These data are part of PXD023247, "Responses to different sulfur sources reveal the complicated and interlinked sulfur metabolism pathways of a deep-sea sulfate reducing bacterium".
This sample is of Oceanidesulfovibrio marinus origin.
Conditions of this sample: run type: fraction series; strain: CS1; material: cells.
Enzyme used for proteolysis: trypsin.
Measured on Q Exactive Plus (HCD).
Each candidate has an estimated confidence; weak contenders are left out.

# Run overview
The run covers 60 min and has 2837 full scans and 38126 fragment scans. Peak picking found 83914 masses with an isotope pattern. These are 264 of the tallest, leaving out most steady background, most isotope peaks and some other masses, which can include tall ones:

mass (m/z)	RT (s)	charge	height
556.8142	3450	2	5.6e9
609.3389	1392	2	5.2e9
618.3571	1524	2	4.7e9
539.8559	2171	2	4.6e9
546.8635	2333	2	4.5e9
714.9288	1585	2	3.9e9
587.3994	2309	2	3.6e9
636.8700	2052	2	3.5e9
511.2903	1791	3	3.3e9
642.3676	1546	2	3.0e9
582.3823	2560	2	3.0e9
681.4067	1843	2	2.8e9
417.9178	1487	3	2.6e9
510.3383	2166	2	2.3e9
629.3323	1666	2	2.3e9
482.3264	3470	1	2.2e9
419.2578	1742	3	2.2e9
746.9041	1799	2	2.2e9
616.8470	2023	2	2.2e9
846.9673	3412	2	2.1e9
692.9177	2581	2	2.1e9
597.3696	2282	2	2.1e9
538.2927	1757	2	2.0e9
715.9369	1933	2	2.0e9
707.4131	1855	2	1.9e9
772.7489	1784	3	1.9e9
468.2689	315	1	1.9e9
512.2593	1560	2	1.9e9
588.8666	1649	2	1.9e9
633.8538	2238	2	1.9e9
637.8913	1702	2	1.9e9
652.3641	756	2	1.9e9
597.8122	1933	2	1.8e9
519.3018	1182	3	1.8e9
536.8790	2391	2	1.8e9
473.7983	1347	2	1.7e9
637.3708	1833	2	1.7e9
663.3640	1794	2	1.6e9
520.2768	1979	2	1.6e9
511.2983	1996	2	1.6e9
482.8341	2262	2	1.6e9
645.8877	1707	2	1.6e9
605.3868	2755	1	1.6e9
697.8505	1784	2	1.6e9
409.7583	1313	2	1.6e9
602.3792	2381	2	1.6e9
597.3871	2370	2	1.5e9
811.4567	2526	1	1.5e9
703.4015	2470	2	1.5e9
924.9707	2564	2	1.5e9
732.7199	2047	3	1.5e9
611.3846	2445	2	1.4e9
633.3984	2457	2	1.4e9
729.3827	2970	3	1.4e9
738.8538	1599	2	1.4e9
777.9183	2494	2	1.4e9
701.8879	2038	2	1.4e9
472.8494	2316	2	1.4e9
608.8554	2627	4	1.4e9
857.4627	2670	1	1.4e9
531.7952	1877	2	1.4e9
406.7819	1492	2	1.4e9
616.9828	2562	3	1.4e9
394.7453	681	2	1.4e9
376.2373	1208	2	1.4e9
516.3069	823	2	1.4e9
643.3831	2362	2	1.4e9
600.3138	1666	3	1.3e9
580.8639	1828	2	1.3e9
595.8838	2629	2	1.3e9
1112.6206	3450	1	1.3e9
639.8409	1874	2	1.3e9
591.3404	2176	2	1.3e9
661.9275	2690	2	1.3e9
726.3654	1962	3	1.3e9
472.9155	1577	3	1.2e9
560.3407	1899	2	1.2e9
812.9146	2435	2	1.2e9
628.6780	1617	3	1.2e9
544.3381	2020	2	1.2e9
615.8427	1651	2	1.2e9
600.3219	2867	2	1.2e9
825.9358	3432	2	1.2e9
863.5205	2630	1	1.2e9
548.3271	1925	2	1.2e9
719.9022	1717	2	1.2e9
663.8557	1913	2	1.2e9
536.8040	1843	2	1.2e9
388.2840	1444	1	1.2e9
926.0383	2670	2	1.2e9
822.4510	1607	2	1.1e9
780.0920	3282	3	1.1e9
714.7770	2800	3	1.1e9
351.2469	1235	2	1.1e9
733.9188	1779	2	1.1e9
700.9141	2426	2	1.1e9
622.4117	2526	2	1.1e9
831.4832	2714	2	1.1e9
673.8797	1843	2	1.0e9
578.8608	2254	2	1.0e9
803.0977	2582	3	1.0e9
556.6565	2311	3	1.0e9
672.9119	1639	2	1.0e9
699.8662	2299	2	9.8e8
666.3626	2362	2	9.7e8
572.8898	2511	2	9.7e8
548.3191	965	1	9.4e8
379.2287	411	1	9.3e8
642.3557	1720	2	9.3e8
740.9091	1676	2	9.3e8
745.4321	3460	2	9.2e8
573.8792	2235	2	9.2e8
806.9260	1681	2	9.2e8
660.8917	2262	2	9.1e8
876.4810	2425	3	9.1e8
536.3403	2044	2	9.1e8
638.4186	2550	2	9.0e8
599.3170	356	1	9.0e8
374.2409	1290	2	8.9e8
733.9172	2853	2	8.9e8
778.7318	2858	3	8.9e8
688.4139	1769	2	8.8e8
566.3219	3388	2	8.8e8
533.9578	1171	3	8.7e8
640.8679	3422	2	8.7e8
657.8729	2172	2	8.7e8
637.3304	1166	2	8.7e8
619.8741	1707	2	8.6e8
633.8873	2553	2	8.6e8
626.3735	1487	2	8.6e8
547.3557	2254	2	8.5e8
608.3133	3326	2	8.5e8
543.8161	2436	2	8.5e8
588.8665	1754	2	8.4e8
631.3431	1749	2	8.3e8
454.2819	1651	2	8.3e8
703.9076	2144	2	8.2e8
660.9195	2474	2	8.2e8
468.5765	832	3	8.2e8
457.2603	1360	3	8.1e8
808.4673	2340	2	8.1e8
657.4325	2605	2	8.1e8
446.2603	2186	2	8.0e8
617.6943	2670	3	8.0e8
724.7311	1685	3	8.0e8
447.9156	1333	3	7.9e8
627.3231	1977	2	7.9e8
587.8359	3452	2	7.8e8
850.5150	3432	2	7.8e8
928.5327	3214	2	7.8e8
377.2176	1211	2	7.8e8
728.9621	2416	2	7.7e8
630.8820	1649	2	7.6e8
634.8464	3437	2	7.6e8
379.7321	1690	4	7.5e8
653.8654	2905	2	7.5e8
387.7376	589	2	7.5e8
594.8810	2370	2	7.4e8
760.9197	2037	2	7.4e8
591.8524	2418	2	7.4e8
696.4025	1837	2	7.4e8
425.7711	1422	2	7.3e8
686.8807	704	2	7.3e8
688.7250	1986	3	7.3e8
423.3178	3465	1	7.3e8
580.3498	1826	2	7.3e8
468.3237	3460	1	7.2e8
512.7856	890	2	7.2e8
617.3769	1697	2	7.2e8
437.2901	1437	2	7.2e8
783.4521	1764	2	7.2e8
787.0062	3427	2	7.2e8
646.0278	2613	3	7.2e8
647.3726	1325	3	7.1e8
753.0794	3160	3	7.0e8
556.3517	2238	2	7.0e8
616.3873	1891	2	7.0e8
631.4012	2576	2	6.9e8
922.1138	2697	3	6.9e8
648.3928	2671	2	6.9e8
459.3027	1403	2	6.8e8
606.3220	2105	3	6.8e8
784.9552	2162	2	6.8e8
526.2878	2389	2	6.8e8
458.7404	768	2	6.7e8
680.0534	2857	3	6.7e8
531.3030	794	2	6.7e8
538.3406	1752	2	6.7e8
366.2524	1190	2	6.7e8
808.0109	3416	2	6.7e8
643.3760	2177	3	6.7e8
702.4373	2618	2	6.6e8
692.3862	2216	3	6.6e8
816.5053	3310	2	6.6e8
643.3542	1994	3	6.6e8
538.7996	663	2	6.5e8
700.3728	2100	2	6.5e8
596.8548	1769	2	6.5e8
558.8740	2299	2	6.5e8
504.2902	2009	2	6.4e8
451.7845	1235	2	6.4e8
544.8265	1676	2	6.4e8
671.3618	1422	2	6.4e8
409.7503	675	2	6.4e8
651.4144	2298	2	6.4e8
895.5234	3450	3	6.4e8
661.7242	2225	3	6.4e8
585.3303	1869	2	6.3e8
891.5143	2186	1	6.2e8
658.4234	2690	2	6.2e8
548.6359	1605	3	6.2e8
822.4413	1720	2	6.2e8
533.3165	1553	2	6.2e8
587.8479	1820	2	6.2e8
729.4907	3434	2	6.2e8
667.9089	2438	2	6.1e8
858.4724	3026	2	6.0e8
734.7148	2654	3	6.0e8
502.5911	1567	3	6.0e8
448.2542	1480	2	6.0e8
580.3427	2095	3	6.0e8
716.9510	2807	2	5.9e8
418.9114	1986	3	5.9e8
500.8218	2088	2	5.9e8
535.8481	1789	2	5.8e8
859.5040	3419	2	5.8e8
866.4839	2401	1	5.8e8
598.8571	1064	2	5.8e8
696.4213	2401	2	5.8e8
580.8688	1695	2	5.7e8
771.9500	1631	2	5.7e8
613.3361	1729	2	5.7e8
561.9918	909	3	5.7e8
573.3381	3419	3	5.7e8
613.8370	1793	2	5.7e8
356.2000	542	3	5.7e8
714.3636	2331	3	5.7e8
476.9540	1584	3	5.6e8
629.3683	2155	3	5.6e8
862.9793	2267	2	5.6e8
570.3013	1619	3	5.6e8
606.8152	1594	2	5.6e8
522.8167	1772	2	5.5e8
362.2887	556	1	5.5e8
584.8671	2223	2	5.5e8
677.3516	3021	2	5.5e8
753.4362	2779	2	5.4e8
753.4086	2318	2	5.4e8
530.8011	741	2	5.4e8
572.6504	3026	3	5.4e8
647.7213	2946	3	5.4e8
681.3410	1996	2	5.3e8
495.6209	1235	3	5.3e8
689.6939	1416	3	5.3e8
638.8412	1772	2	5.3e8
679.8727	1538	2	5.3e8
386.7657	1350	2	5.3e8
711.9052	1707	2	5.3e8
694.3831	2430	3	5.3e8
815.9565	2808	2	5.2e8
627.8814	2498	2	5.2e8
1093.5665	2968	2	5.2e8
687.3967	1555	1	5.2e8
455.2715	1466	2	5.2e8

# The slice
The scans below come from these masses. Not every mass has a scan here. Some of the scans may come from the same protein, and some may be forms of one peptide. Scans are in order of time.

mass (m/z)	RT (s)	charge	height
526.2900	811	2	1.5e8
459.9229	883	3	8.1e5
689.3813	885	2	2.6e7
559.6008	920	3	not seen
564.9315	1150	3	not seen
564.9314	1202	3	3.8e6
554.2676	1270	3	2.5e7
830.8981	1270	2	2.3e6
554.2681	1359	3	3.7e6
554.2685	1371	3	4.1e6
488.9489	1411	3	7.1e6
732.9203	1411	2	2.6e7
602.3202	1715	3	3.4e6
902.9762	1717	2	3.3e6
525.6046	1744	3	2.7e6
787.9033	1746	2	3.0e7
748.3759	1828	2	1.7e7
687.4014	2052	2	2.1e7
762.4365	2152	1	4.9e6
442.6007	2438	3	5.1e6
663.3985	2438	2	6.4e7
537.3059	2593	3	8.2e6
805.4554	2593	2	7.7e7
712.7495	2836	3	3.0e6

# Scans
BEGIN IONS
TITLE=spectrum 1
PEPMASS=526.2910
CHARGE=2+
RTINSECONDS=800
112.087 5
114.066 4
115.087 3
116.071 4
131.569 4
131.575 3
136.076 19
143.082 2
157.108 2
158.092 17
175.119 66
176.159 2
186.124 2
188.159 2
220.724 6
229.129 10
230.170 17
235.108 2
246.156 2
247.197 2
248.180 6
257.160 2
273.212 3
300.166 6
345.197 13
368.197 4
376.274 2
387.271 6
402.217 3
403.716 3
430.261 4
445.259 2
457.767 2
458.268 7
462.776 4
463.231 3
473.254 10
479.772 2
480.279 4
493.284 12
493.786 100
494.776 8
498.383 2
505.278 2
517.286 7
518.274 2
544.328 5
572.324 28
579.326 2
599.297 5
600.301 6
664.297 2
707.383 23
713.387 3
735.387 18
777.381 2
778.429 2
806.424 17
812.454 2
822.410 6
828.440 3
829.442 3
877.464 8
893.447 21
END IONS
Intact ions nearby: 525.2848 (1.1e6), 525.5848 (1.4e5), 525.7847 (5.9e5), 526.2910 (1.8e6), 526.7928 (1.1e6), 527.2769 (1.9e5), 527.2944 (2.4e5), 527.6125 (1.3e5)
First choice: (tmt)-DGAVYAAR, probability 0.99
Protein: IMP cyclohydrolase (DQK91_04830, A0A6P1ZNU9)
Annotation: 112.087 is immonium R-NH3 | 115.087 is int(AA-CO) | 136.076 is immonium Y | 143.082 is int(AA) | 157.108 is y1-H2O | 158.092 is y1-NH3 | 175.119 is y1 | 229.129 is y2-NH3 | 230.170 is cleaved tag | 235.108 is int(YA) | 246.156 is y2 | 300.166 is y3-NH3 | 345.197 is b1 | 402.217 is b2 | 445.259 is a3 | 463.231 is y4-NH3 | 473.254 is b3 | 517.286 is precursor-H2O++ | 544.328 is a4 | 572.324 is b4 | 579.326 is y5 | 707.383 is y7 | 735.387 is b5 | 778.429 is a6 | 806.424 is b6 | 877.464 is b7

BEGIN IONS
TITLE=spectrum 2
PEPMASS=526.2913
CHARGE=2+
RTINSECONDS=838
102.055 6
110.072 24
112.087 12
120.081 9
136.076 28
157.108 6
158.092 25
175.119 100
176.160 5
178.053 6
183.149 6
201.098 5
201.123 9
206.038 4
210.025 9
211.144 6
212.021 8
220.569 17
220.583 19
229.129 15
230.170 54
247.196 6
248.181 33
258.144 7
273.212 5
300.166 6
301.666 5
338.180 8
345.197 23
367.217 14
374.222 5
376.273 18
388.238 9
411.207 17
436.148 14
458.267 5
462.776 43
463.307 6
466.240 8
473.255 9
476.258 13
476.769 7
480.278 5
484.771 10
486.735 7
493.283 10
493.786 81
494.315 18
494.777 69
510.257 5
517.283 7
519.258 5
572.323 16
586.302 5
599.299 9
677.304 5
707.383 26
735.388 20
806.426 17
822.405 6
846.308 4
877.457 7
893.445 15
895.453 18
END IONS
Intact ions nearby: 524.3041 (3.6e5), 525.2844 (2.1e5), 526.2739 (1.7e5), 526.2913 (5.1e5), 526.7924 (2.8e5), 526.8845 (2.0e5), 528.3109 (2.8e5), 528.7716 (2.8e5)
The same precursor as scan 1. The peaks in common include scan 1's b1, b3, b4, b5, b6, b7, y1 and y7.
First choice: (tmt)-DGAVYAAR, probability 0.95
Protein: IMP cyclohydrolase (DQK91_04830, A0A6P1ZNU9)
Annotation: 112.087 is immonium R-NH3 | 136.076 is immonium Y | 157.108 is y1-H2O | 158.092 is y1-NH3 | 175.119 is y1 | 229.129 is y2-NH3 | 230.170 is cleaved tag | 300.166 is y3-NH3 | 345.197 is b1 | 374.222 is a2 | 473.255 is b3 | 517.283 is precursor-H2O++ | 572.323 is b4 | 707.383 is y7 | 735.388 is b5 | 806.426 is b6 | 877.457 is b7

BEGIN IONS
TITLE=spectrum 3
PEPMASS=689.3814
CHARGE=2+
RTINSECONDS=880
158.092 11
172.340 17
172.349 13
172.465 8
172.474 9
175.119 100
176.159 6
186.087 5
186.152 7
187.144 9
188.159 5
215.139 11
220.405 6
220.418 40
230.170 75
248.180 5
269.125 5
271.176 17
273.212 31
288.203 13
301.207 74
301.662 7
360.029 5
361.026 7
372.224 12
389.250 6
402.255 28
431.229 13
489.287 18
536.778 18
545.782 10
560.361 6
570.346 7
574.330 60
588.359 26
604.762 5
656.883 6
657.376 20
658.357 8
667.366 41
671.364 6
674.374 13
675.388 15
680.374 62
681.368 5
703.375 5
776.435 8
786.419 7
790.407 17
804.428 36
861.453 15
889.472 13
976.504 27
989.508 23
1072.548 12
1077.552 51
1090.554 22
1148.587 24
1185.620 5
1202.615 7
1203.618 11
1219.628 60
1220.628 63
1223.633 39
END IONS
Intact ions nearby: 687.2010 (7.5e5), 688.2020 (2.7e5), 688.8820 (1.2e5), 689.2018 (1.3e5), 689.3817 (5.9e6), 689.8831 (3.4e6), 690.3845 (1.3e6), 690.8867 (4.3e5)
First choice: (tmt)-ATSVSEGQTIR, probability 0.99
Protein: PAS domain-containing protein (E8L03_13210, A0ABX6NJL0)
Annotation: 158.092 is y1-NH3 | 175.119 is y1 | 186.087 is int(GQ) | 187.144 is int(TI-CO) | 215.139 is int(TI) | 230.170 is cleaved tag | 271.176 is y2-NH3 | 273.212 is a1 | 288.203 is y2 | 301.207 is b1 | 372.224 is y3-NH3 | 389.250 is y3 | 402.255 is b2 | 489.287 is b3 | 560.361 is a4 | 570.346 is b4-H2O | 574.330 is y5 | 588.359 is b4 | 657.376 is b5-H2O | 675.388 is b5 | 680.374 is precursor-H2O++ | 703.375 is y6 | 776.435 is a6 | 786.419 is b6-H2O | 790.407 is y7 | 804.428 is b6 | 861.453 is b7 | 889.472 is y8 | 976.504 is y9 | 989.508 is b8 | 1072.548 is b9-H2O | 1077.552 is y10 | 1090.554 is b9 | 1185.620 is b10-H2O

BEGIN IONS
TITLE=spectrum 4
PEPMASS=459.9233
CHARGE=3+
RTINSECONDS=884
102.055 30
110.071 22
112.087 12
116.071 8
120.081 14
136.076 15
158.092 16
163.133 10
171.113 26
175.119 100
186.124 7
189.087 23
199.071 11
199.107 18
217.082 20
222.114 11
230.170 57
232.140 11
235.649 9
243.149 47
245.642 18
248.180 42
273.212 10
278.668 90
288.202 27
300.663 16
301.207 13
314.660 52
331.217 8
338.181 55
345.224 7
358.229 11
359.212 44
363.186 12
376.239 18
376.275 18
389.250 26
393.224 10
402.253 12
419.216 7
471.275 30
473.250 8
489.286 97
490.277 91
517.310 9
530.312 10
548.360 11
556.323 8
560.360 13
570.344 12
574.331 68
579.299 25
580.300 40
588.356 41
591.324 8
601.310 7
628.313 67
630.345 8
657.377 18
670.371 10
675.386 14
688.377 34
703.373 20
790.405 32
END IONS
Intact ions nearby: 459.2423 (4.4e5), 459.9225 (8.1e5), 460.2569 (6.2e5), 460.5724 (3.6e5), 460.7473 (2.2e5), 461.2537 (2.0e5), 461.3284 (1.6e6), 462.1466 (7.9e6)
Same neutral mass as scan 3, at another charge and at about the same time. The peaks in common include scan 3's b4, b5, y1, y2, y3, y5, y6 and y7.
First choice: (tmt)-ATSVSEGQTIR, probability 0.99
Protein: PAS domain-containing protein (E8L03_13210, A0ABX6NJL0)
Annotation: 102.055 is immonium E | 112.087 is immonium R-NH3 | 158.092 is y1-NH3 | 175.119 is y1 | 186.124 is y3-H2O++ | 230.170 is cleaved tag | 273.212 is a1 | 288.202 is y2 | 301.207 is b1 | 389.250 is y3 | 402.253 is b2 | 471.275 is b3-H2O | 489.286 is b3 | 517.310 is y4 | 556.323 is y5-H2O | 560.360 is a4 | 570.344 is b4-H2O | 574.331 is y5 | 588.356 is b4 | 657.377 is b5-H2O | 675.386 is b5 | 703.373 is y6 | 790.405 is y7

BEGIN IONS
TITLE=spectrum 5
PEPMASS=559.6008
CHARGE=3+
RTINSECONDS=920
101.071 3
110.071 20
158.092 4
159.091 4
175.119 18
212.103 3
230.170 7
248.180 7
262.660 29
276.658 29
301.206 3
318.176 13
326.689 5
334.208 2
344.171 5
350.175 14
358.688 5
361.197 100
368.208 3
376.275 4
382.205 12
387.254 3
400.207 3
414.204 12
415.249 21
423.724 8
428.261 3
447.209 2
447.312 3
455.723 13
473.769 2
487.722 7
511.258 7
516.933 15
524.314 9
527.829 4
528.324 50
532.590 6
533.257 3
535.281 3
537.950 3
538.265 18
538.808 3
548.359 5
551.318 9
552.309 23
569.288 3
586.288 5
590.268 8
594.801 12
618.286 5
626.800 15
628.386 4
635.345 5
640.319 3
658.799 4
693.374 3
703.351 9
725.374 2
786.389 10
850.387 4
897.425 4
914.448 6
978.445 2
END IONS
First choice: (tmt)-ANHM(ox)QM(ox)LNDWR, probability 0.99
Protein: Cytochrome C (DQK91_17345, A0A6P1ZCN3)
Annotation: 101.071 is immonium Q | 110.071 is immonium H | 158.092 is y1-NH3 | 159.091 is immonium W | 175.119 is y1 | 230.170 is cleaved tag | 276.658 is b3++ | 301.206 is b1 | 344.171 is y2-NH3 | 350.175 is b4++ | 361.197 is y2 | 387.254 is a2 | 414.204 is b5++ | 415.249 is b2 | 487.722 is b6++ | 524.314 is a3 | 535.281 is b3-NH3 | 538.265 is precursor-CH4SO+++ | 552.309 is b3 | 590.268 is y4 | 635.345 is b4-CH4SO | 658.799 is b9++ | 703.351 is y5 | 786.389 is y6-CH4SO | 850.387 is y6 | 914.448 is y7-CH4SO | 978.445 is y7

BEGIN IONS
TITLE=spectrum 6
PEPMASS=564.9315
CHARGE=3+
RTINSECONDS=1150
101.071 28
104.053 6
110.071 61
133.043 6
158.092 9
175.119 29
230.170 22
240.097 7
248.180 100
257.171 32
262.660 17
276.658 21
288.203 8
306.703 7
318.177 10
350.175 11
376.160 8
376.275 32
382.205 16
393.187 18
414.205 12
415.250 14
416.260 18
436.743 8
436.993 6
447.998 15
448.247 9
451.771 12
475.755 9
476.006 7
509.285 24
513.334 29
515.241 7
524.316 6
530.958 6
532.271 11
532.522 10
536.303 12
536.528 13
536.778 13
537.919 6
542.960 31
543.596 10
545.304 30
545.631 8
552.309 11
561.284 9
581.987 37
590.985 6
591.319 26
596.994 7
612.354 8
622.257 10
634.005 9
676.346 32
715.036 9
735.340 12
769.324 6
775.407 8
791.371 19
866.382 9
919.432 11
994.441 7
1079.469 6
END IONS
Relative to scan 5, this peptide measures about 15.99 Da heavier. Shared peaks include scan 5's b2, b3, b3++, b4++, b5++ and y1. Moved by the same mass: that scan's y6 to 866.382, y7 to 994.441.
First choice: (tmt)-ANHM(ox)QMLNDW(diox)R, probability 0.90
Protein: Cytochrome C (DQK91_17345, A0A6P1ZCN3)
Annotation: 101.071 is immonium Q | 104.053 is immonium M | 110.071 is immonium H | 158.092 is y1-NH3 | 175.119 is y1 | 230.170 is cleaved tag | 276.658 is b3++ | 350.175 is b4++ | 376.160 is y2-NH3 | 393.187 is y2 | 414.205 is b5++ | 415.250 is b2 | 524.316 is a3 | 543.596 is precursor-CH4SO+++ | 552.309 is b3 | 622.257 is y4 | 735.340 is y5 | 866.382 is y6 | 994.441 is y7

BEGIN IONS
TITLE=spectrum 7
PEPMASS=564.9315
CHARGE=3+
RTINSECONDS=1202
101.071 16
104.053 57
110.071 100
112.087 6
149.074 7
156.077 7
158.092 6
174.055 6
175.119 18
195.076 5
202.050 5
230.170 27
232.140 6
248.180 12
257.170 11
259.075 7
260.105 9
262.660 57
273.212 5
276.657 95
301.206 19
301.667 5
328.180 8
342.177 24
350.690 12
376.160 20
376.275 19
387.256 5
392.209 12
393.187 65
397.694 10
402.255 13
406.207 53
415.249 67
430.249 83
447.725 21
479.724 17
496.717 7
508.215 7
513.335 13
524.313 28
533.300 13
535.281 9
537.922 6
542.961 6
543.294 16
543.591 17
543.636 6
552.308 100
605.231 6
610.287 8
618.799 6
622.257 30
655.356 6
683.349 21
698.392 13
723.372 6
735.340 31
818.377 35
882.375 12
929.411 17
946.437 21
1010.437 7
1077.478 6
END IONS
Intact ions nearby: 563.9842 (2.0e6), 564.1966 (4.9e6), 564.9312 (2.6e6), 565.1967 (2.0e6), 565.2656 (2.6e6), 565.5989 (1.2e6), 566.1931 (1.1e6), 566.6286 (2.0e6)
The same precursor as scan 6. A modification may sit on another residue here, which would move the fragments between the two sites. Recurring here: that scan's b2, b3, b3++, y1, y2, y4 and y5.
First choice: (tmt)-ANHMQM(ox)LNDW(diox)R, probability 0.90
Protein: Cytochrome C (DQK91_17345, A0A6P1ZCN3)
Annotation: 101.071 is immonium Q | 104.053 is immonium M | 110.071 is immonium H | 112.087 is immonium R-NH3 | 158.092 is y1-NH3 | 175.119 is y1 | 230.170 is cleaved tag | 260.105 is int(MQ) | 273.212 is a1 | 276.657 is b3++ | 301.206 is b1 | 342.177 is b4++ | 376.160 is y2-NH3 | 387.256 is a2 | 393.187 is y2 | 397.694 is b5-NH3++ | 406.207 is b5++ | 415.249 is b2 | 479.724 is b6++ | 496.717 is y7-H2O++ | 508.215 is y3 | 524.313 is a3 | 535.281 is b3-NH3 | 552.308 is b3 | 605.231 is y4-NH3 | 622.257 is y4 | 655.356 is a4 | 683.349 is b4 | 735.340 is y5 | 818.377 is y6-CH4SO | 882.375 is y6 | 946.437 is y7-CH4SO | 1010.437 is y7 | 1077.478 is y8-CH4SO

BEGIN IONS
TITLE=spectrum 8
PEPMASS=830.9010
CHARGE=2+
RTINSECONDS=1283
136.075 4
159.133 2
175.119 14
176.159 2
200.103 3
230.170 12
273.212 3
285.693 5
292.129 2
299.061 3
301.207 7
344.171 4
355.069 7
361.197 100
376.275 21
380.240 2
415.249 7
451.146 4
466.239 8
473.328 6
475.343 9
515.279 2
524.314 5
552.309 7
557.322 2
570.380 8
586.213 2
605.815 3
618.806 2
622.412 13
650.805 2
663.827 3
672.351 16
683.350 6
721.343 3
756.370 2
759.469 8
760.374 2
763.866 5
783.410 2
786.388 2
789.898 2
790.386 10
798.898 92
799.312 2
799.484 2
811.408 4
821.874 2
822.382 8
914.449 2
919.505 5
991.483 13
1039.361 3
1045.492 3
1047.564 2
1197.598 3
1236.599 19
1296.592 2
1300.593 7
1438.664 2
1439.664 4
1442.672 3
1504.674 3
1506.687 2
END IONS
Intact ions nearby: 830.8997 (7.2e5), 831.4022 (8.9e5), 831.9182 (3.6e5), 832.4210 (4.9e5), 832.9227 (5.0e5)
Against scan 5, the neutral mass is about 15.99 Da lighter. The peaks in common include scan 5's b1, b2, b3, y1 and y2. Shifted by that mass, divided by the ion's charge: that scan's b9++ to 650.805.
First choice: (tmt)-ANHMQM(ox)LNDWR, probability 0.99
Protein: Cytochrome C (DQK91_17345, A0A6P1ZCN3)
Annotation: 175.119 is y1 | 230.170 is cleaved tag | 273.212 is a1 | 301.207 is b1 | 344.171 is y2-NH3 | 361.197 is y2 | 415.249 is b2 | 524.314 is a3 | 552.309 is b3 | 650.805 is b9++ | 683.350 is b4 | 783.410 is a5 | 786.388 is y6-CH4SO | 798.898 is precursor-CH4SO++ | 811.408 is b5 | 822.382 is precursor-NH3++ | 914.449 is y7-CH4SO | 1045.492 is y8-CH4SO | 1236.599 is b9-CH4SO | 1296.592 is y10-CH4SO | 1300.593 is b9

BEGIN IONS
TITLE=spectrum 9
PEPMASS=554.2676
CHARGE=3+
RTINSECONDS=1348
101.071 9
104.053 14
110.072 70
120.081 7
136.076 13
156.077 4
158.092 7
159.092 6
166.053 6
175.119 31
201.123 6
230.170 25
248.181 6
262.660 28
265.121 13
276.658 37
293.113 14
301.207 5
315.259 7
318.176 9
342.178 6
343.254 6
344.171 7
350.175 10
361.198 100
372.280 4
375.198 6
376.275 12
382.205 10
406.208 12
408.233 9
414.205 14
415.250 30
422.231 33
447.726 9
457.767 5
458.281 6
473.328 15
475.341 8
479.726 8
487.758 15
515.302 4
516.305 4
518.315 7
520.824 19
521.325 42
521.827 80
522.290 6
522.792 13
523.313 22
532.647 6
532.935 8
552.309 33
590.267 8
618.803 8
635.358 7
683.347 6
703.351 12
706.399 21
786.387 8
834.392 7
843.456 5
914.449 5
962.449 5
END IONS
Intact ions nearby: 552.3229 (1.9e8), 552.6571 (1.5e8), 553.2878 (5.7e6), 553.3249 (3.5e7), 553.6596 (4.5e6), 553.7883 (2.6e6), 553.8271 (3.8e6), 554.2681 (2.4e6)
Same neutral mass as scan 8, in a different charge state. A modification may sit on another residue here, which would move the fragments between the two sites. Recurring here: that scan's b1, b2, b3, y1 and y2.
First choice: (tmt)-ANHM(ox)QMLNDWR, probability 0.90 or (tmt)-ANHMQM(ox)LNDWR, probability 0.05
Protein: Cytochrome C (DQK91_17345, A0A6P1ZCN3)
Annotation (best match): 101.071 is immonium Q | 104.053 is immonium M | 110.072 is immonium H | 158.092 is y1-NH3 | 159.092 is immonium W | 175.119 is y1 | 230.170 is cleaved tag | 276.658 is b3++ | 301.207 is b1 | 344.171 is y2-NH3 | 350.175 is b4++ | 361.198 is y2 | 414.205 is b5++ | 415.250 is b2 | 479.726 is b6++ | 532.935 is precursor-CH4SO+++ | 552.309 is b3 | 590.267 is y4 | 703.351 is y5 | 834.392 is y6 | 962.449 is y7

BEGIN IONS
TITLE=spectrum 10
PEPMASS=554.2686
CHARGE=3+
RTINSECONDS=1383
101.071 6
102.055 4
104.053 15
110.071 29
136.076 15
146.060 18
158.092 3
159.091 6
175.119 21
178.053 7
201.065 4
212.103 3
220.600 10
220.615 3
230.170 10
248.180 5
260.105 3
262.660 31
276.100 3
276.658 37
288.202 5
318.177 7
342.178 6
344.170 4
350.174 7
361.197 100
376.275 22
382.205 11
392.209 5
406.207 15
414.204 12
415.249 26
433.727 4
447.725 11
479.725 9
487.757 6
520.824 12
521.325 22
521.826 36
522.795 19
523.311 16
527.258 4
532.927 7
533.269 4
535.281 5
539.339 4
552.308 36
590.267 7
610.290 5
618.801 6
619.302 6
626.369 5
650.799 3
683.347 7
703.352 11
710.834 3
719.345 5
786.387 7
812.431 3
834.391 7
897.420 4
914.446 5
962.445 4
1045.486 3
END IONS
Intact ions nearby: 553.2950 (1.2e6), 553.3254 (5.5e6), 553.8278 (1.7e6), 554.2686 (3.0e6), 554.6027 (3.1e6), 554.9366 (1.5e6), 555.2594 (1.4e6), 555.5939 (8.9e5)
The same precursor as scan 9. Recurring here: scan 9's b5++, b6++, y1, y2, y4, y5, y6 and y7.
First choice: (tmt)-ANHM(ox)QMLNDWR, probability 0.65 or (tmt)-ANHMQM(ox)LNDWR, probability 0.30
Protein: Cytochrome C (DQK91_17345, A0A6P1ZCN3)
Annotation (best match): 101.071 is immonium Q | 104.053 is immonium M | 110.071 is immonium H | 158.092 is y1-NH3 | 159.091 is immonium W | 175.119 is y1 | 230.170 is cleaved tag | 260.105 is int(QM) | 276.100 is int(M(ox)Q) | 276.658 is b3++ | 344.170 is y2-NH3 | 350.174 is b4++ | 361.197 is y2 | 414.204 is b5++ | 415.249 is b2 | 479.725 is b6++ | 527.258 is b7-H2O++ | 535.281 is b3-NH3 | 552.308 is b3 | 590.267 is y4 | 650.799 is b9++ | 703.352 is y5 | 834.391 is y6 | 962.445 is y7 | 1045.486 is y8-CH4SO

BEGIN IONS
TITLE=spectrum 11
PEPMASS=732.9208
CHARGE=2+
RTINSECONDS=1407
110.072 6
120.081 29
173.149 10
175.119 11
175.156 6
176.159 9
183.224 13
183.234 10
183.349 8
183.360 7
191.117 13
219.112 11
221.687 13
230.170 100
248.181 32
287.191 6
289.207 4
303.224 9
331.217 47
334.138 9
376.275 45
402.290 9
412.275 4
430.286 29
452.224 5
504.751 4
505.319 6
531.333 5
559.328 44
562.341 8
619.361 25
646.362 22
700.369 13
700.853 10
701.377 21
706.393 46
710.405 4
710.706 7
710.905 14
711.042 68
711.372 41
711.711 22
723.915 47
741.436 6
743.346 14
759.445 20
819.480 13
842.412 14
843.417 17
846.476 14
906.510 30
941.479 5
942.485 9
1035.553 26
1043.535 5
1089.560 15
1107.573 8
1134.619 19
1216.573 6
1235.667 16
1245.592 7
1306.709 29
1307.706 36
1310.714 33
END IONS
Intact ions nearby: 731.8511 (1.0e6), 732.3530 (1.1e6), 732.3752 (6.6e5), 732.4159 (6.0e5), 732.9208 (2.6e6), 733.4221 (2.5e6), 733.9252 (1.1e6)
First choice: (tmt)-TVESLSGGEK(tmt), probability 0.99
Protein: ABC transporter ATP-binding protein (DQK91_09845, A0A6P1ZGQ5)
Annotation: 230.170 is cleaved tag | 303.224 is a1 | 331.217 is b1 | 376.275 is y1 | 402.290 is a2 | 412.275 is b2-H2O | 430.286 is b2 | 505.319 is y2 | 531.333 is a3 | 559.328 is b3 | 562.341 is y3 | 619.361 is y4 | 646.362 is b4 | 706.393 is y5 | 723.915 is precursor-H2O++ | 741.436 is b5-H2O | 759.445 is b5 | 819.480 is y6 | 846.476 is b6 | 906.510 is y7 | 1035.553 is y8 | 1089.560 is b9 | 1134.619 is y9

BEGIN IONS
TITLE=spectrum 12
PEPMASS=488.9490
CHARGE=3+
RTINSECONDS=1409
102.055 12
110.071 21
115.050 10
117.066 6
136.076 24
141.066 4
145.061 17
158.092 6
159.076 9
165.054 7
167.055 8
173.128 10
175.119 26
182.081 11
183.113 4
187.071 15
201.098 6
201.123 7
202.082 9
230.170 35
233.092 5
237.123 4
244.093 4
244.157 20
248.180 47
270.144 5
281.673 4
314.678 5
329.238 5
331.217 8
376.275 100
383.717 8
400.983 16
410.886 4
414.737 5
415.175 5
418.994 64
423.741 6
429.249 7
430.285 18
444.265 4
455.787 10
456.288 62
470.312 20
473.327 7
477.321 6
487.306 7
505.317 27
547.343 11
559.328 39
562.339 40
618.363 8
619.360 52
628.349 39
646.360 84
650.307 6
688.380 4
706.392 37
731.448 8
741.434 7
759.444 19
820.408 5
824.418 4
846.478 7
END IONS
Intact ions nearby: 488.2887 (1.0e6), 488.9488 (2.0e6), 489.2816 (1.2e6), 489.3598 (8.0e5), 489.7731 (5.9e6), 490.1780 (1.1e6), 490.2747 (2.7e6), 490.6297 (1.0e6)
The same neutral mass as scan 11, at another charge and at about the same time. Recurring here: scan 11's b4, b5, b6, y1, y2, y3, y4 and y5.
First choice: (tmt)-TVESLSGGEK(tmt), probability 0.99
Protein: ABC transporter ATP-binding protein (DQK91_09845, A0A6P1ZGQ5)
Annotation: 102.055 is immonium E | 115.050 is int(GG) | 117.066 is int(SG-CO) | 145.061 is int(SG) | 159.076 is int(GE-CO) | 173.128 is int(SL-CO) | 183.113 is int(SL-H2O) | 187.071 is int(GE) | 201.123 is int(SL) | 202.082 is int(SGG) | 230.170 is cleaved tag | 244.093 is int(GGE) | 244.157 is y2-H2O++ | 281.673 is y3++ | 331.217 is b1 | 376.275 is y1 | 430.285 is b2 | 487.306 is y2-H2O | 505.317 is y2 | 559.328 is b3 | 562.339 is y3 | 618.363 is a4 | 619.360 is y4 | 628.349 is b4-H2O | 646.360 is b4 | 688.380 is y5-H2O | 706.392 is y5 | 731.448 is a5 | 741.434 is b5-H2O | 759.444 is b5 | 846.478 is b6

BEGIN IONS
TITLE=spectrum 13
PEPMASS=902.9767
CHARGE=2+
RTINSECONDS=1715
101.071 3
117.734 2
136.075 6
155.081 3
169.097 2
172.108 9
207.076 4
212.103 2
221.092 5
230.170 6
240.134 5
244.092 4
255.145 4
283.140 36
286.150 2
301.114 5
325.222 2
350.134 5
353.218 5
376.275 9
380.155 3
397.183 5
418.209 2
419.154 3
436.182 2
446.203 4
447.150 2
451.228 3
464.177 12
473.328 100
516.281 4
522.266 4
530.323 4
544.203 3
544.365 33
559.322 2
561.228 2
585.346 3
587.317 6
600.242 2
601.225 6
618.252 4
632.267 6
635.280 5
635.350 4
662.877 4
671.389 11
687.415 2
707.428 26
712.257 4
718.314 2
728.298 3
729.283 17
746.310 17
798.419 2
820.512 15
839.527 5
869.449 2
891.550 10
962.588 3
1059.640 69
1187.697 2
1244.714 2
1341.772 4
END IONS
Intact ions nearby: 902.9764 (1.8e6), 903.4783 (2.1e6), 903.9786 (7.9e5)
First choice: YGENPGQPAALYAPK(tmt), probability 0.99
Protein: IMP cyclohydrolase (DQK91_04830, A0A6P1ZNU9)
Annotation: 101.071 is immonium Q | 136.075 is immonium Y | 155.081 is int(PG) | 169.097 is int(PA) | 212.103 is int(NP) | 221.092 is b2 | 230.170 is cleaved tag | 240.134 is int(PAA) | 244.092 is int(EN) | 283.140 is int(PGQ) | 301.114 is int(GEN) | 350.134 is b3 | 353.218 is int(PAAL) | 376.275 is y1 | 397.183 is int(NPGQ) | 436.182 is a4 | 447.150 is b4-NH3 | 451.228 is int(PGQPA) | 464.177 is b4 | 473.328 is y2 | 516.281 is int(PAALY) | 522.266 is int(PGQPAA) | 530.323 is y8++ | 544.203 is b5-NH3 | 544.365 is y3 | 561.228 is b5 | 587.317 is int(PAALYA) | 600.242 is b6-H2O | 601.225 is b6-NH3 | 618.252 is b6 | 662.877 is y11-NH3++ | 671.389 is y11++ | 707.428 is y4 | 718.314 is a7 | 728.298 is b7-H2O | 729.283 is b7-NH3 | 746.310 is b7 | 820.512 is y5 | 891.550 is y6 | 962.588 is y7 | 1059.640 is y8 | 1187.697 is y9 | 1244.714 is y10 | 1341.772 is y11

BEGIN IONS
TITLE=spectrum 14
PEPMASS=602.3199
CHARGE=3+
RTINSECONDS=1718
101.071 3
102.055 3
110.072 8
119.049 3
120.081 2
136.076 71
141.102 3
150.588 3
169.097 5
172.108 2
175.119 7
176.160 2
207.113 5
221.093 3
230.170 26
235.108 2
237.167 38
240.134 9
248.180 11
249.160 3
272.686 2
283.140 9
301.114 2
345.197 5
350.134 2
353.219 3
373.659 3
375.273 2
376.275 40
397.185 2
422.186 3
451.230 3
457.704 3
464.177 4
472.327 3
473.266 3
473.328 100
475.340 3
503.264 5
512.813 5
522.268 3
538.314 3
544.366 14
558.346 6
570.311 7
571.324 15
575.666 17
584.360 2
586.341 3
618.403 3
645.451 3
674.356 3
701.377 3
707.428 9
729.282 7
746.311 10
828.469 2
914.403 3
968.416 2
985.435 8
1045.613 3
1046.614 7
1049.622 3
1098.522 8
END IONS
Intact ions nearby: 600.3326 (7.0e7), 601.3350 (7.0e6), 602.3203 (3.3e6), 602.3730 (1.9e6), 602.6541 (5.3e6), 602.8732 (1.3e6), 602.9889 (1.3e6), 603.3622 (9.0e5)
Same neutral mass as scan 13, in a different charge state and at about the same time. Shared peaks include that scan's b2, b3, b4, b7, y1, y2, y3 and y4.
First choice: YGENPGQPAALYAPK(tmt), probability 0.99
Protein: IMP cyclohydrolase (DQK91_04830, A0A6P1ZNU9)
Annotation: 101.071 is immonium Q | 102.055 is immonium E | 136.076 is immonium Y | 141.102 is int(PA-CO) | 169.097 is int(PA) | 207.113 is int(YA-CO) | 221.093 is b2 | 230.170 is cleaved tag | 235.108 is int(YA) | 237.167 is y2++ | 240.134 is int(PAA) | 272.686 is y3++ | 283.140 is int(PGQ) | 301.114 is int(GEN) | 350.134 is b3 | 353.219 is int(PAAL) | 376.275 is y1 | 397.185 is int(NPGQ) | 451.230 is int(PGQPA) | 464.177 is b4 | 473.328 is y2 | 522.268 is int(PGQPAA) | 544.366 is y3 | 707.428 is y4 | 729.282 is b7-NH3 | 746.311 is b7 | 914.403 is b9 | 968.416 is b10-NH3 | 985.435 is b10 | 1098.522 is b11

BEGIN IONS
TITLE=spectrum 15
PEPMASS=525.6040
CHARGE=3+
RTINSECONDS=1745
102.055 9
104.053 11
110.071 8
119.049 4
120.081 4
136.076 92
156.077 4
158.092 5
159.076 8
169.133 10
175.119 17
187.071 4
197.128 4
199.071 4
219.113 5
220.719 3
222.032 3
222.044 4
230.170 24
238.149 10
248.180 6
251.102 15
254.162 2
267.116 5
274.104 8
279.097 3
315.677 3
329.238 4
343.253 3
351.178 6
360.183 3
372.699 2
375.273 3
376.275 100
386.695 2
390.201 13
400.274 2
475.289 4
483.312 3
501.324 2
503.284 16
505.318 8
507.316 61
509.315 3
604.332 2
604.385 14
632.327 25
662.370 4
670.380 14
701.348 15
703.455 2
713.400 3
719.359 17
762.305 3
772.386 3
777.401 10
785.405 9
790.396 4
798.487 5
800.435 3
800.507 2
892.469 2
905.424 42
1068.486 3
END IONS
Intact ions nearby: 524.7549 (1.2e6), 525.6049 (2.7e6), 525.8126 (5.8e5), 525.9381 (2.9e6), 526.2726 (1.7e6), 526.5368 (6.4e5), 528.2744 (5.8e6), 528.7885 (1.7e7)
First choice: (tmt)-C(cam)IESADYMK(tmt), probability 0.99
Protein: Cytochrome C (DQK91_17345, A0A6P1ZCN3)
Annotation: 102.055 is immonium E | 104.053 is immonium M | 136.076 is immonium Y | 159.076 is int(SA) | 187.071 is int(AD) | 230.170 is cleaved tag | 251.102 is int(DY-CO) | 254.162 is y2++ | 274.104 is int(SAD) | 279.097 is int(DY) | 376.275 is y1 | 390.201 is b1 | 475.289 is a2 | 503.284 is b2 | 507.316 is y2 | 604.332 is a3 | 632.327 is b3 | 670.380 is y3 | 701.348 is b4-H2O | 719.359 is b4 | 772.386 is b5-H2O | 785.405 is y4 | 790.396 is b5 | 905.424 is b6 | 1068.486 is b7

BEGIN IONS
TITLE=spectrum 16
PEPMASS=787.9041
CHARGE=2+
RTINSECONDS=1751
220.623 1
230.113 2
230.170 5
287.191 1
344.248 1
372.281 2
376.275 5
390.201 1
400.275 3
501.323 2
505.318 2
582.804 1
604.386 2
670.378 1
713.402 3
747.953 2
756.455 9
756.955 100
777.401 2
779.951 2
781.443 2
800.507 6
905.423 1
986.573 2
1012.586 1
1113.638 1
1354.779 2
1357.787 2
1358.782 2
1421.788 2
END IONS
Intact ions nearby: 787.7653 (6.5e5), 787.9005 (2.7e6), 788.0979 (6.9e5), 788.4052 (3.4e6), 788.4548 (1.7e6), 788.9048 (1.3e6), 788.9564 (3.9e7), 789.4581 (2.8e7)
The same neutral mass as scan 15, at another charge and at about the same time. The peaks in common include that scan's b1, b6, y1 and y3.
First choice: (tmt)-C(cam)IESADYMK(tmt), probability 0.90
Protein: Cytochrome C (DQK91_17345, A0A6P1ZCN3)
Annotation: 230.170 is cleaved tag | 376.275 is y1 | 390.201 is b1 | 670.378 is y3 | 905.423 is b6

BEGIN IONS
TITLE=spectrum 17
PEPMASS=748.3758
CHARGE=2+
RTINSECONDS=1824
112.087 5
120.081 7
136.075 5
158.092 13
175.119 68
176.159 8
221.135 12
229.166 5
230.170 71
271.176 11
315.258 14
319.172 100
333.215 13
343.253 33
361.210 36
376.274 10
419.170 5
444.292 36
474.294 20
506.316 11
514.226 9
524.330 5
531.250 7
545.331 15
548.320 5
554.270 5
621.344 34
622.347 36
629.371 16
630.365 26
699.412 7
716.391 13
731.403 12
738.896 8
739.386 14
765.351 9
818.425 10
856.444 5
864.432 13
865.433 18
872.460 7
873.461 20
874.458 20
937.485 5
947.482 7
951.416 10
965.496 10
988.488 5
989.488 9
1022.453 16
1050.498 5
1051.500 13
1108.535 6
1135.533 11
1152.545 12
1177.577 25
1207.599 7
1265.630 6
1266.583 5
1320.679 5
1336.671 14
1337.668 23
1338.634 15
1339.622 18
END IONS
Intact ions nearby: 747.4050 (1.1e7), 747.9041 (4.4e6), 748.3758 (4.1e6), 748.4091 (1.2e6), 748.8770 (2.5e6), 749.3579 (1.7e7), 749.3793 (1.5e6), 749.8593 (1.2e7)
First choice: (tmt)-MIAGESFPDSGR, probability 0.99
Protein: ABC transporter ATP-binding protein (DQK91_09845, A0A6P1ZGQ5)
Annotation: 112.087 is immonium R-NH3 | 120.081 is immonium F | 158.092 is y1-NH3 | 175.119 is y1 | 230.170 is cleaved tag | 319.172 is y3 | 333.215 is a1 | 361.210 is b1 | 474.294 is b2 | 514.226 is y5-NH3 | 531.250 is y5 | 545.331 is b3 | 765.351 is y7 | 818.425 is b6 | 947.482 is b7-H2O | 951.416 is y9 | 965.496 is b7 | 1022.453 is y10 | 1135.533 is y11 | 1177.577 is b9
Likely also present: (tmt)-LYDQDANGVLR [z=2] - 444.292 is y4 | 506.316 is b2 | 621.344 is b3 | 629.371 is y6 | 864.432 is b5 | 872.460 is y8

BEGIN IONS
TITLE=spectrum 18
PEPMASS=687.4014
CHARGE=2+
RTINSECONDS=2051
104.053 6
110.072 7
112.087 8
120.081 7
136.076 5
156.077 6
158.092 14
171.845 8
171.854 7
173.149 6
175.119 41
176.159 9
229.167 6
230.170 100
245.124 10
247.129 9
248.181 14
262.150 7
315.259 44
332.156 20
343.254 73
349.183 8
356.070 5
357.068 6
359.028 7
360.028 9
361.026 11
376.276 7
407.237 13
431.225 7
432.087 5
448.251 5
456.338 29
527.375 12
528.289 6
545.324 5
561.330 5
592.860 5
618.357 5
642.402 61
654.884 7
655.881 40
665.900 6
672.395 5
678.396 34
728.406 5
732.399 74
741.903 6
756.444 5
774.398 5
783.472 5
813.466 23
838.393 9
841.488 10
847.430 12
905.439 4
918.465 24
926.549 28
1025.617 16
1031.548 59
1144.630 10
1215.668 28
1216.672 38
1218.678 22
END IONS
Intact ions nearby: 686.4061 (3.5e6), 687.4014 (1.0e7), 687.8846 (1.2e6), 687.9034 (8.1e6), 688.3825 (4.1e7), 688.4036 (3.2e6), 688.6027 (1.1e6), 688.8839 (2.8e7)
First choice: (tmt)-ILADNGLVSSR, probability 0.99
Protein: ArsR family transcriptional regulator (DQK91_04370, A0A6P1ZJZ1)
Annotation: 112.087 is immonium R-NH3 | 158.092 is y1-NH3 | 175.119 is y1 | 230.170 is cleaved tag | 245.124 is y2-NH3 | 262.150 is y2 | 315.259 is a1 | 332.156 is y3-NH3 | 343.254 is b1 | 349.183 is y3 | 431.225 is y4-NH3 | 448.251 is y4 | 456.338 is b2 | 527.375 is b3 | 561.330 is y5 | 618.357 is y6 | 642.402 is b4 | 678.396 is precursor-H2O++ | 732.399 is y7 | 756.444 is b5 | 813.466 is b6 | 847.430 is y8 | 918.465 is y9 | 926.549 is b7 | 1025.617 is b8 | 1031.548 is y10

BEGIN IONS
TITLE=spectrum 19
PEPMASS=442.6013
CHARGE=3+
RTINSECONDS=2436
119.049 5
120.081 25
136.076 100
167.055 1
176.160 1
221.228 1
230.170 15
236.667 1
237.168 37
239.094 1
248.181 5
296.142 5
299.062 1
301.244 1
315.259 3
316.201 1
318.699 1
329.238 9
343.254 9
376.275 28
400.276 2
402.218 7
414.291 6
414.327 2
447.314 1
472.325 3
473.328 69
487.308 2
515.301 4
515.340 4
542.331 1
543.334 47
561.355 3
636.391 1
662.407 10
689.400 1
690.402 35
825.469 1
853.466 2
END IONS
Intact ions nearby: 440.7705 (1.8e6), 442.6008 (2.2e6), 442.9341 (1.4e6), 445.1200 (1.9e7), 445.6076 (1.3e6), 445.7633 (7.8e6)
First choice: (tmt)-LAEFYPK(tmt), probability 0.99
Protein: Hemerythrin-like domain-containing protein (E8L03_18430, A0ABX6NJE7)
Annotation: 120.081 is immonium F | 136.076 is immonium Y | 230.170 is cleaved tag | 237.168 is y2++ | 315.259 is a1 | 318.699 is y3++ | 343.254 is b1 | 376.275 is y1 | 414.291 is b2 | 473.328 is y2 | 515.340 is a3 | 543.334 is b3 | 636.391 is y3 | 662.407 is a4 | 690.402 is b4 | 825.469 is a5 | 853.466 is b5

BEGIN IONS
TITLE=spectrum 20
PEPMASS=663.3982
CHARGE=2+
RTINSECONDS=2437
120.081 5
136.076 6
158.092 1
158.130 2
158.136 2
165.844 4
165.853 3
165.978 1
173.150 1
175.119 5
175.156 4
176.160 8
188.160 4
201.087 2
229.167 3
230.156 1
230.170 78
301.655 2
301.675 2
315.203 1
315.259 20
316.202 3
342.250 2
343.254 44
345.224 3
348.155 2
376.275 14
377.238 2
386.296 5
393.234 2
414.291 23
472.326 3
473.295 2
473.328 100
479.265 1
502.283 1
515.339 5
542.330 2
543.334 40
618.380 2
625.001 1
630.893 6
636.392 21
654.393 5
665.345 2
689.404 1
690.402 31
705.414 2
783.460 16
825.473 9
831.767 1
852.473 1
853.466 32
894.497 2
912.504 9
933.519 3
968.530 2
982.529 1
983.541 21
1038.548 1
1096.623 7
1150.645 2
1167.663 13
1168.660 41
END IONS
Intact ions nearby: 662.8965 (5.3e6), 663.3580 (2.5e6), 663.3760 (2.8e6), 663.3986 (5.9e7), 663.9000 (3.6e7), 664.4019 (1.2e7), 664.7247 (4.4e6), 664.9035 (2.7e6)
Same neutral mass as scan 19, at another charge and at about the same time. Shared peaks include that scan's b1, b2, b3, b4, b5, y1, y2 and y3.
First choice: (tmt)-LAEFYPK(tmt), probability 0.99
Protein: Hemerythrin-like domain-containing protein (E8L03_18430, A0ABX6NJE7)
Annotation: 120.081 is immonium F | 136.076 is immonium Y | 201.087 is int(AE) | 230.170 is cleaved tag | 315.259 is a1 | 343.254 is b1 | 348.155 is int(AEF) | 376.275 is y1 | 386.296 is a2 | 414.291 is b2 | 473.328 is y2 | 515.339 is a3 | 543.334 is b3 | 618.380 is y3-H2O | 636.392 is y3 | 654.393 is precursor-H2O++ | 690.402 is b4 | 783.460 is y4 | 825.473 is a5 | 853.466 is b5 | 894.497 is y5-H2O | 912.504 is y5 | 983.541 is y6

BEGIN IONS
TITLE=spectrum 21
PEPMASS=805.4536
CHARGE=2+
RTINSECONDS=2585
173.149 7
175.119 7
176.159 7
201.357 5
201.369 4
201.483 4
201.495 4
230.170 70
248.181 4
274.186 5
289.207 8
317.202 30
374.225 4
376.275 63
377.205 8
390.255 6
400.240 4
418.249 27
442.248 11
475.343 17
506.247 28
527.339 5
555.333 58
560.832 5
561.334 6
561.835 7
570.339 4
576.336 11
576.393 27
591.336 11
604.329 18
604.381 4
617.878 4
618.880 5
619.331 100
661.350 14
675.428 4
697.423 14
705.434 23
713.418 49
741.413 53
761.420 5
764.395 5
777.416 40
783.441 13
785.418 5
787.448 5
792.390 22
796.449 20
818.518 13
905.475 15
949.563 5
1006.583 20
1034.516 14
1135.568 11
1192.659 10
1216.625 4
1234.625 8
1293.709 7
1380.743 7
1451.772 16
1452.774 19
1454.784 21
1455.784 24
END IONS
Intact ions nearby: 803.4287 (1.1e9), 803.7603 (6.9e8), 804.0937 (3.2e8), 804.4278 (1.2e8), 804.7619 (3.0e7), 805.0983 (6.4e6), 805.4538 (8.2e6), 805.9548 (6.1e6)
First choice: (tmt)-STWGMIETVK(tmt), probability 0.99
Protein: 50S ribosomal protein L30 (rpmD, A0A6P1ZDA6)
Annotation: 230.170 is cleaved tag | 289.207 is a1 | 317.202 is b1 | 376.275 is y1 | 390.255 is a2 | 400.240 is b2-H2O | 418.249 is b2 | 475.343 is y2 | 576.336 is a3 | 576.393 is y3 | 604.329 is b3 | 661.350 is b4 | 705.434 is y4 | 764.395 is a5 | 792.390 is b5 | 796.449 is precursor-H2O++ | 818.518 is y5 | 905.475 is b6 | 949.563 is y6 | 1006.583 is y7 | 1034.516 is b7 | 1135.568 is b8 | 1192.659 is y8 | 1216.625 is b9-H2O | 1234.625 is b9 | 1293.709 is y9

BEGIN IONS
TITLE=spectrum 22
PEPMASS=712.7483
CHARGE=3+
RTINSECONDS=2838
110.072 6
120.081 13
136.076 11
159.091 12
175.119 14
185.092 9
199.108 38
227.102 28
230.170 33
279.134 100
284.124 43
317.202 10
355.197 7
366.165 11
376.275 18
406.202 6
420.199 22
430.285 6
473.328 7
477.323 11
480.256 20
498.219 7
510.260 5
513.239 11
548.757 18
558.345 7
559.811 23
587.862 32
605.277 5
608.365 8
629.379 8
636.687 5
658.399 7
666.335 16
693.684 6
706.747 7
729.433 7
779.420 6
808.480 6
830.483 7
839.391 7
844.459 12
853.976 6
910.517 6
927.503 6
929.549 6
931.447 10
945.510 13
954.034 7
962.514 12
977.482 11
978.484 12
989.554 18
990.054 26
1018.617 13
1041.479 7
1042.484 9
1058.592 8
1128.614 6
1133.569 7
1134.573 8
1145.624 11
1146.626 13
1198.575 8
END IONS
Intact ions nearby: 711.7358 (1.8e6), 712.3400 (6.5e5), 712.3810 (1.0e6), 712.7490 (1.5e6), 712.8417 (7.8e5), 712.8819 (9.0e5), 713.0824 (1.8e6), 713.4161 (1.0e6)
First choice: (tmt)-SLQAFADRPLSLMTK(tmt), probability 0.95
Protein: Extracellular solute-binding protein (E8L03_00970, A0ABX6NAG5)
Annotation: 120.081 is immonium F | 230.170 is cleaved tag | 317.202 is b1 | 376.275 is y1 | 430.285 is b2 | 477.323 is y2 | 558.345 is b3 | 559.811 is b8++ | 587.862 is y8++ | 608.365 is y3 | 629.379 is b4 | 706.747 is precursor-H2O+++ | 808.480 is y5 | 853.976 is y13++ | 910.517 is y14++ | 962.514 is b7 | 1018.617 is y7

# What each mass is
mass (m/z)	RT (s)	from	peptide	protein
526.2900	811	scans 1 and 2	(tmt)-DGAVYAAR	IMP cyclohydrolase (A0A6P1ZNU9)
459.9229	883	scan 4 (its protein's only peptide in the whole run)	(tmt)-ATSVSEGQTIR	PAS domain-containing protein (A0ABX6NJL0) (rests on one peptide)
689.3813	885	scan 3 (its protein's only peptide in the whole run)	(tmt)-ATSVSEGQTIR	PAS domain-containing protein (A0ABX6NJL0) (rests on one peptide)
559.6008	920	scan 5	(tmt)-ANHM(ox)QM(ox)LNDWR	Cytochrome C (A0A6P1ZCN3)
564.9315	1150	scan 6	(tmt)-ANHM(ox)QMLNDW(diox)R	Cytochrome C (A0A6P1ZCN3)
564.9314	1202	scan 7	(tmt)-ANHMQM(ox)LNDW(diox)R	Cytochrome C (A0A6P1ZCN3)
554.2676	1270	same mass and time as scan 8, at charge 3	(tmt)-ANHMQM(ox)LNDWR	Cytochrome C (A0A6P1ZCN3)
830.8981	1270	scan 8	(tmt)-ANHMQM(ox)LNDWR	Cytochrome C (A0A6P1ZCN3)
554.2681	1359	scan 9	(tmt)-ANHM(ox)QMLNDWR (site uncertain)	Cytochrome C (A0A6P1ZCN3)
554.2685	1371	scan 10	(tmt)-ANHM(ox)QMLNDWR (site uncertain)	Cytochrome C (A0A6P1ZCN3)
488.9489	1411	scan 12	(tmt)-TVESLSGGEK(tmt)	ABC transporter ATP-binding protein (A0A6P1ZGQ5)
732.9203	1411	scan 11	(tmt)-TVESLSGGEK(tmt)	ABC transporter ATP-binding protein (A0A6P1ZGQ5)
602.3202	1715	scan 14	YGENPGQPAALYAPK(tmt)	IMP cyclohydrolase (A0A6P1ZNU9)
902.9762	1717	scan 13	YGENPGQPAALYAPK(tmt)	IMP cyclohydrolase (A0A6P1ZNU9)
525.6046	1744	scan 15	(tmt)-C(cam)IESADYMK(tmt)	Cytochrome C (A0A6P1ZCN3)
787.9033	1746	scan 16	(tmt)-C(cam)IESADYMK(tmt)	Cytochrome C (A0A6P1ZCN3)
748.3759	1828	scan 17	(tmt)-MIAGESFPDSGR	ABC transporter ATP-binding protein (A0A6P1ZGQ5)
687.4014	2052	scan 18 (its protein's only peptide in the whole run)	(tmt)-ILADNGLVSSR	ArsR family transcriptional regulator (A0A6P1ZJZ1) (rests on one peptide)
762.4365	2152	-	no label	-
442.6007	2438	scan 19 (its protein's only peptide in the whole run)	(tmt)-LAEFYPK(tmt)	Hemerythrin-like domain-containing protein (A0ABX6NJE7) (rests on one peptide)
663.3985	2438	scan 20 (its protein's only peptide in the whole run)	(tmt)-LAEFYPK(tmt)	Hemerythrin-like domain-containing protein (A0ABX6NJE7) (rests on one peptide)
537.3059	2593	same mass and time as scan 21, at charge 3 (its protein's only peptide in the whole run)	(tmt)-STWGMIETVK(tmt)	rpmD (rests on one peptide)
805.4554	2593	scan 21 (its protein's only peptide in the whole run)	(tmt)-STWGMIETVK(tmt)	rpmD (rests on one peptide)
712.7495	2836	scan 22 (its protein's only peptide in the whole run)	(tmt)-SLQAFADRPLSLMTK(tmt)	Extracellular solute-binding protein (A0ABX6NAG5) (rests on one peptide)

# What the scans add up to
- Scans 1, 2, 13 and 14: 2 peptides of IMP cyclohydrolase (DQK91_04830, A0A6P1ZNU9). These scans cover residues 47-61 and 254-261 of its 426 residues.
- Scans 5, 6, 7, 8, 9, 10, 15 and 16: 2 peptides of Cytochrome C (DQK91_17345, A0A6P1ZCN3). These scans cover residues 46-65 of its 128 residues.
- Scans 11, 12 and 17: 2 peptides of ABC transporter ATP-binding protein (DQK91_09845, A0A6P1ZGQ5). These scans cover residues 47-58 and 439-448 of its 667 residues.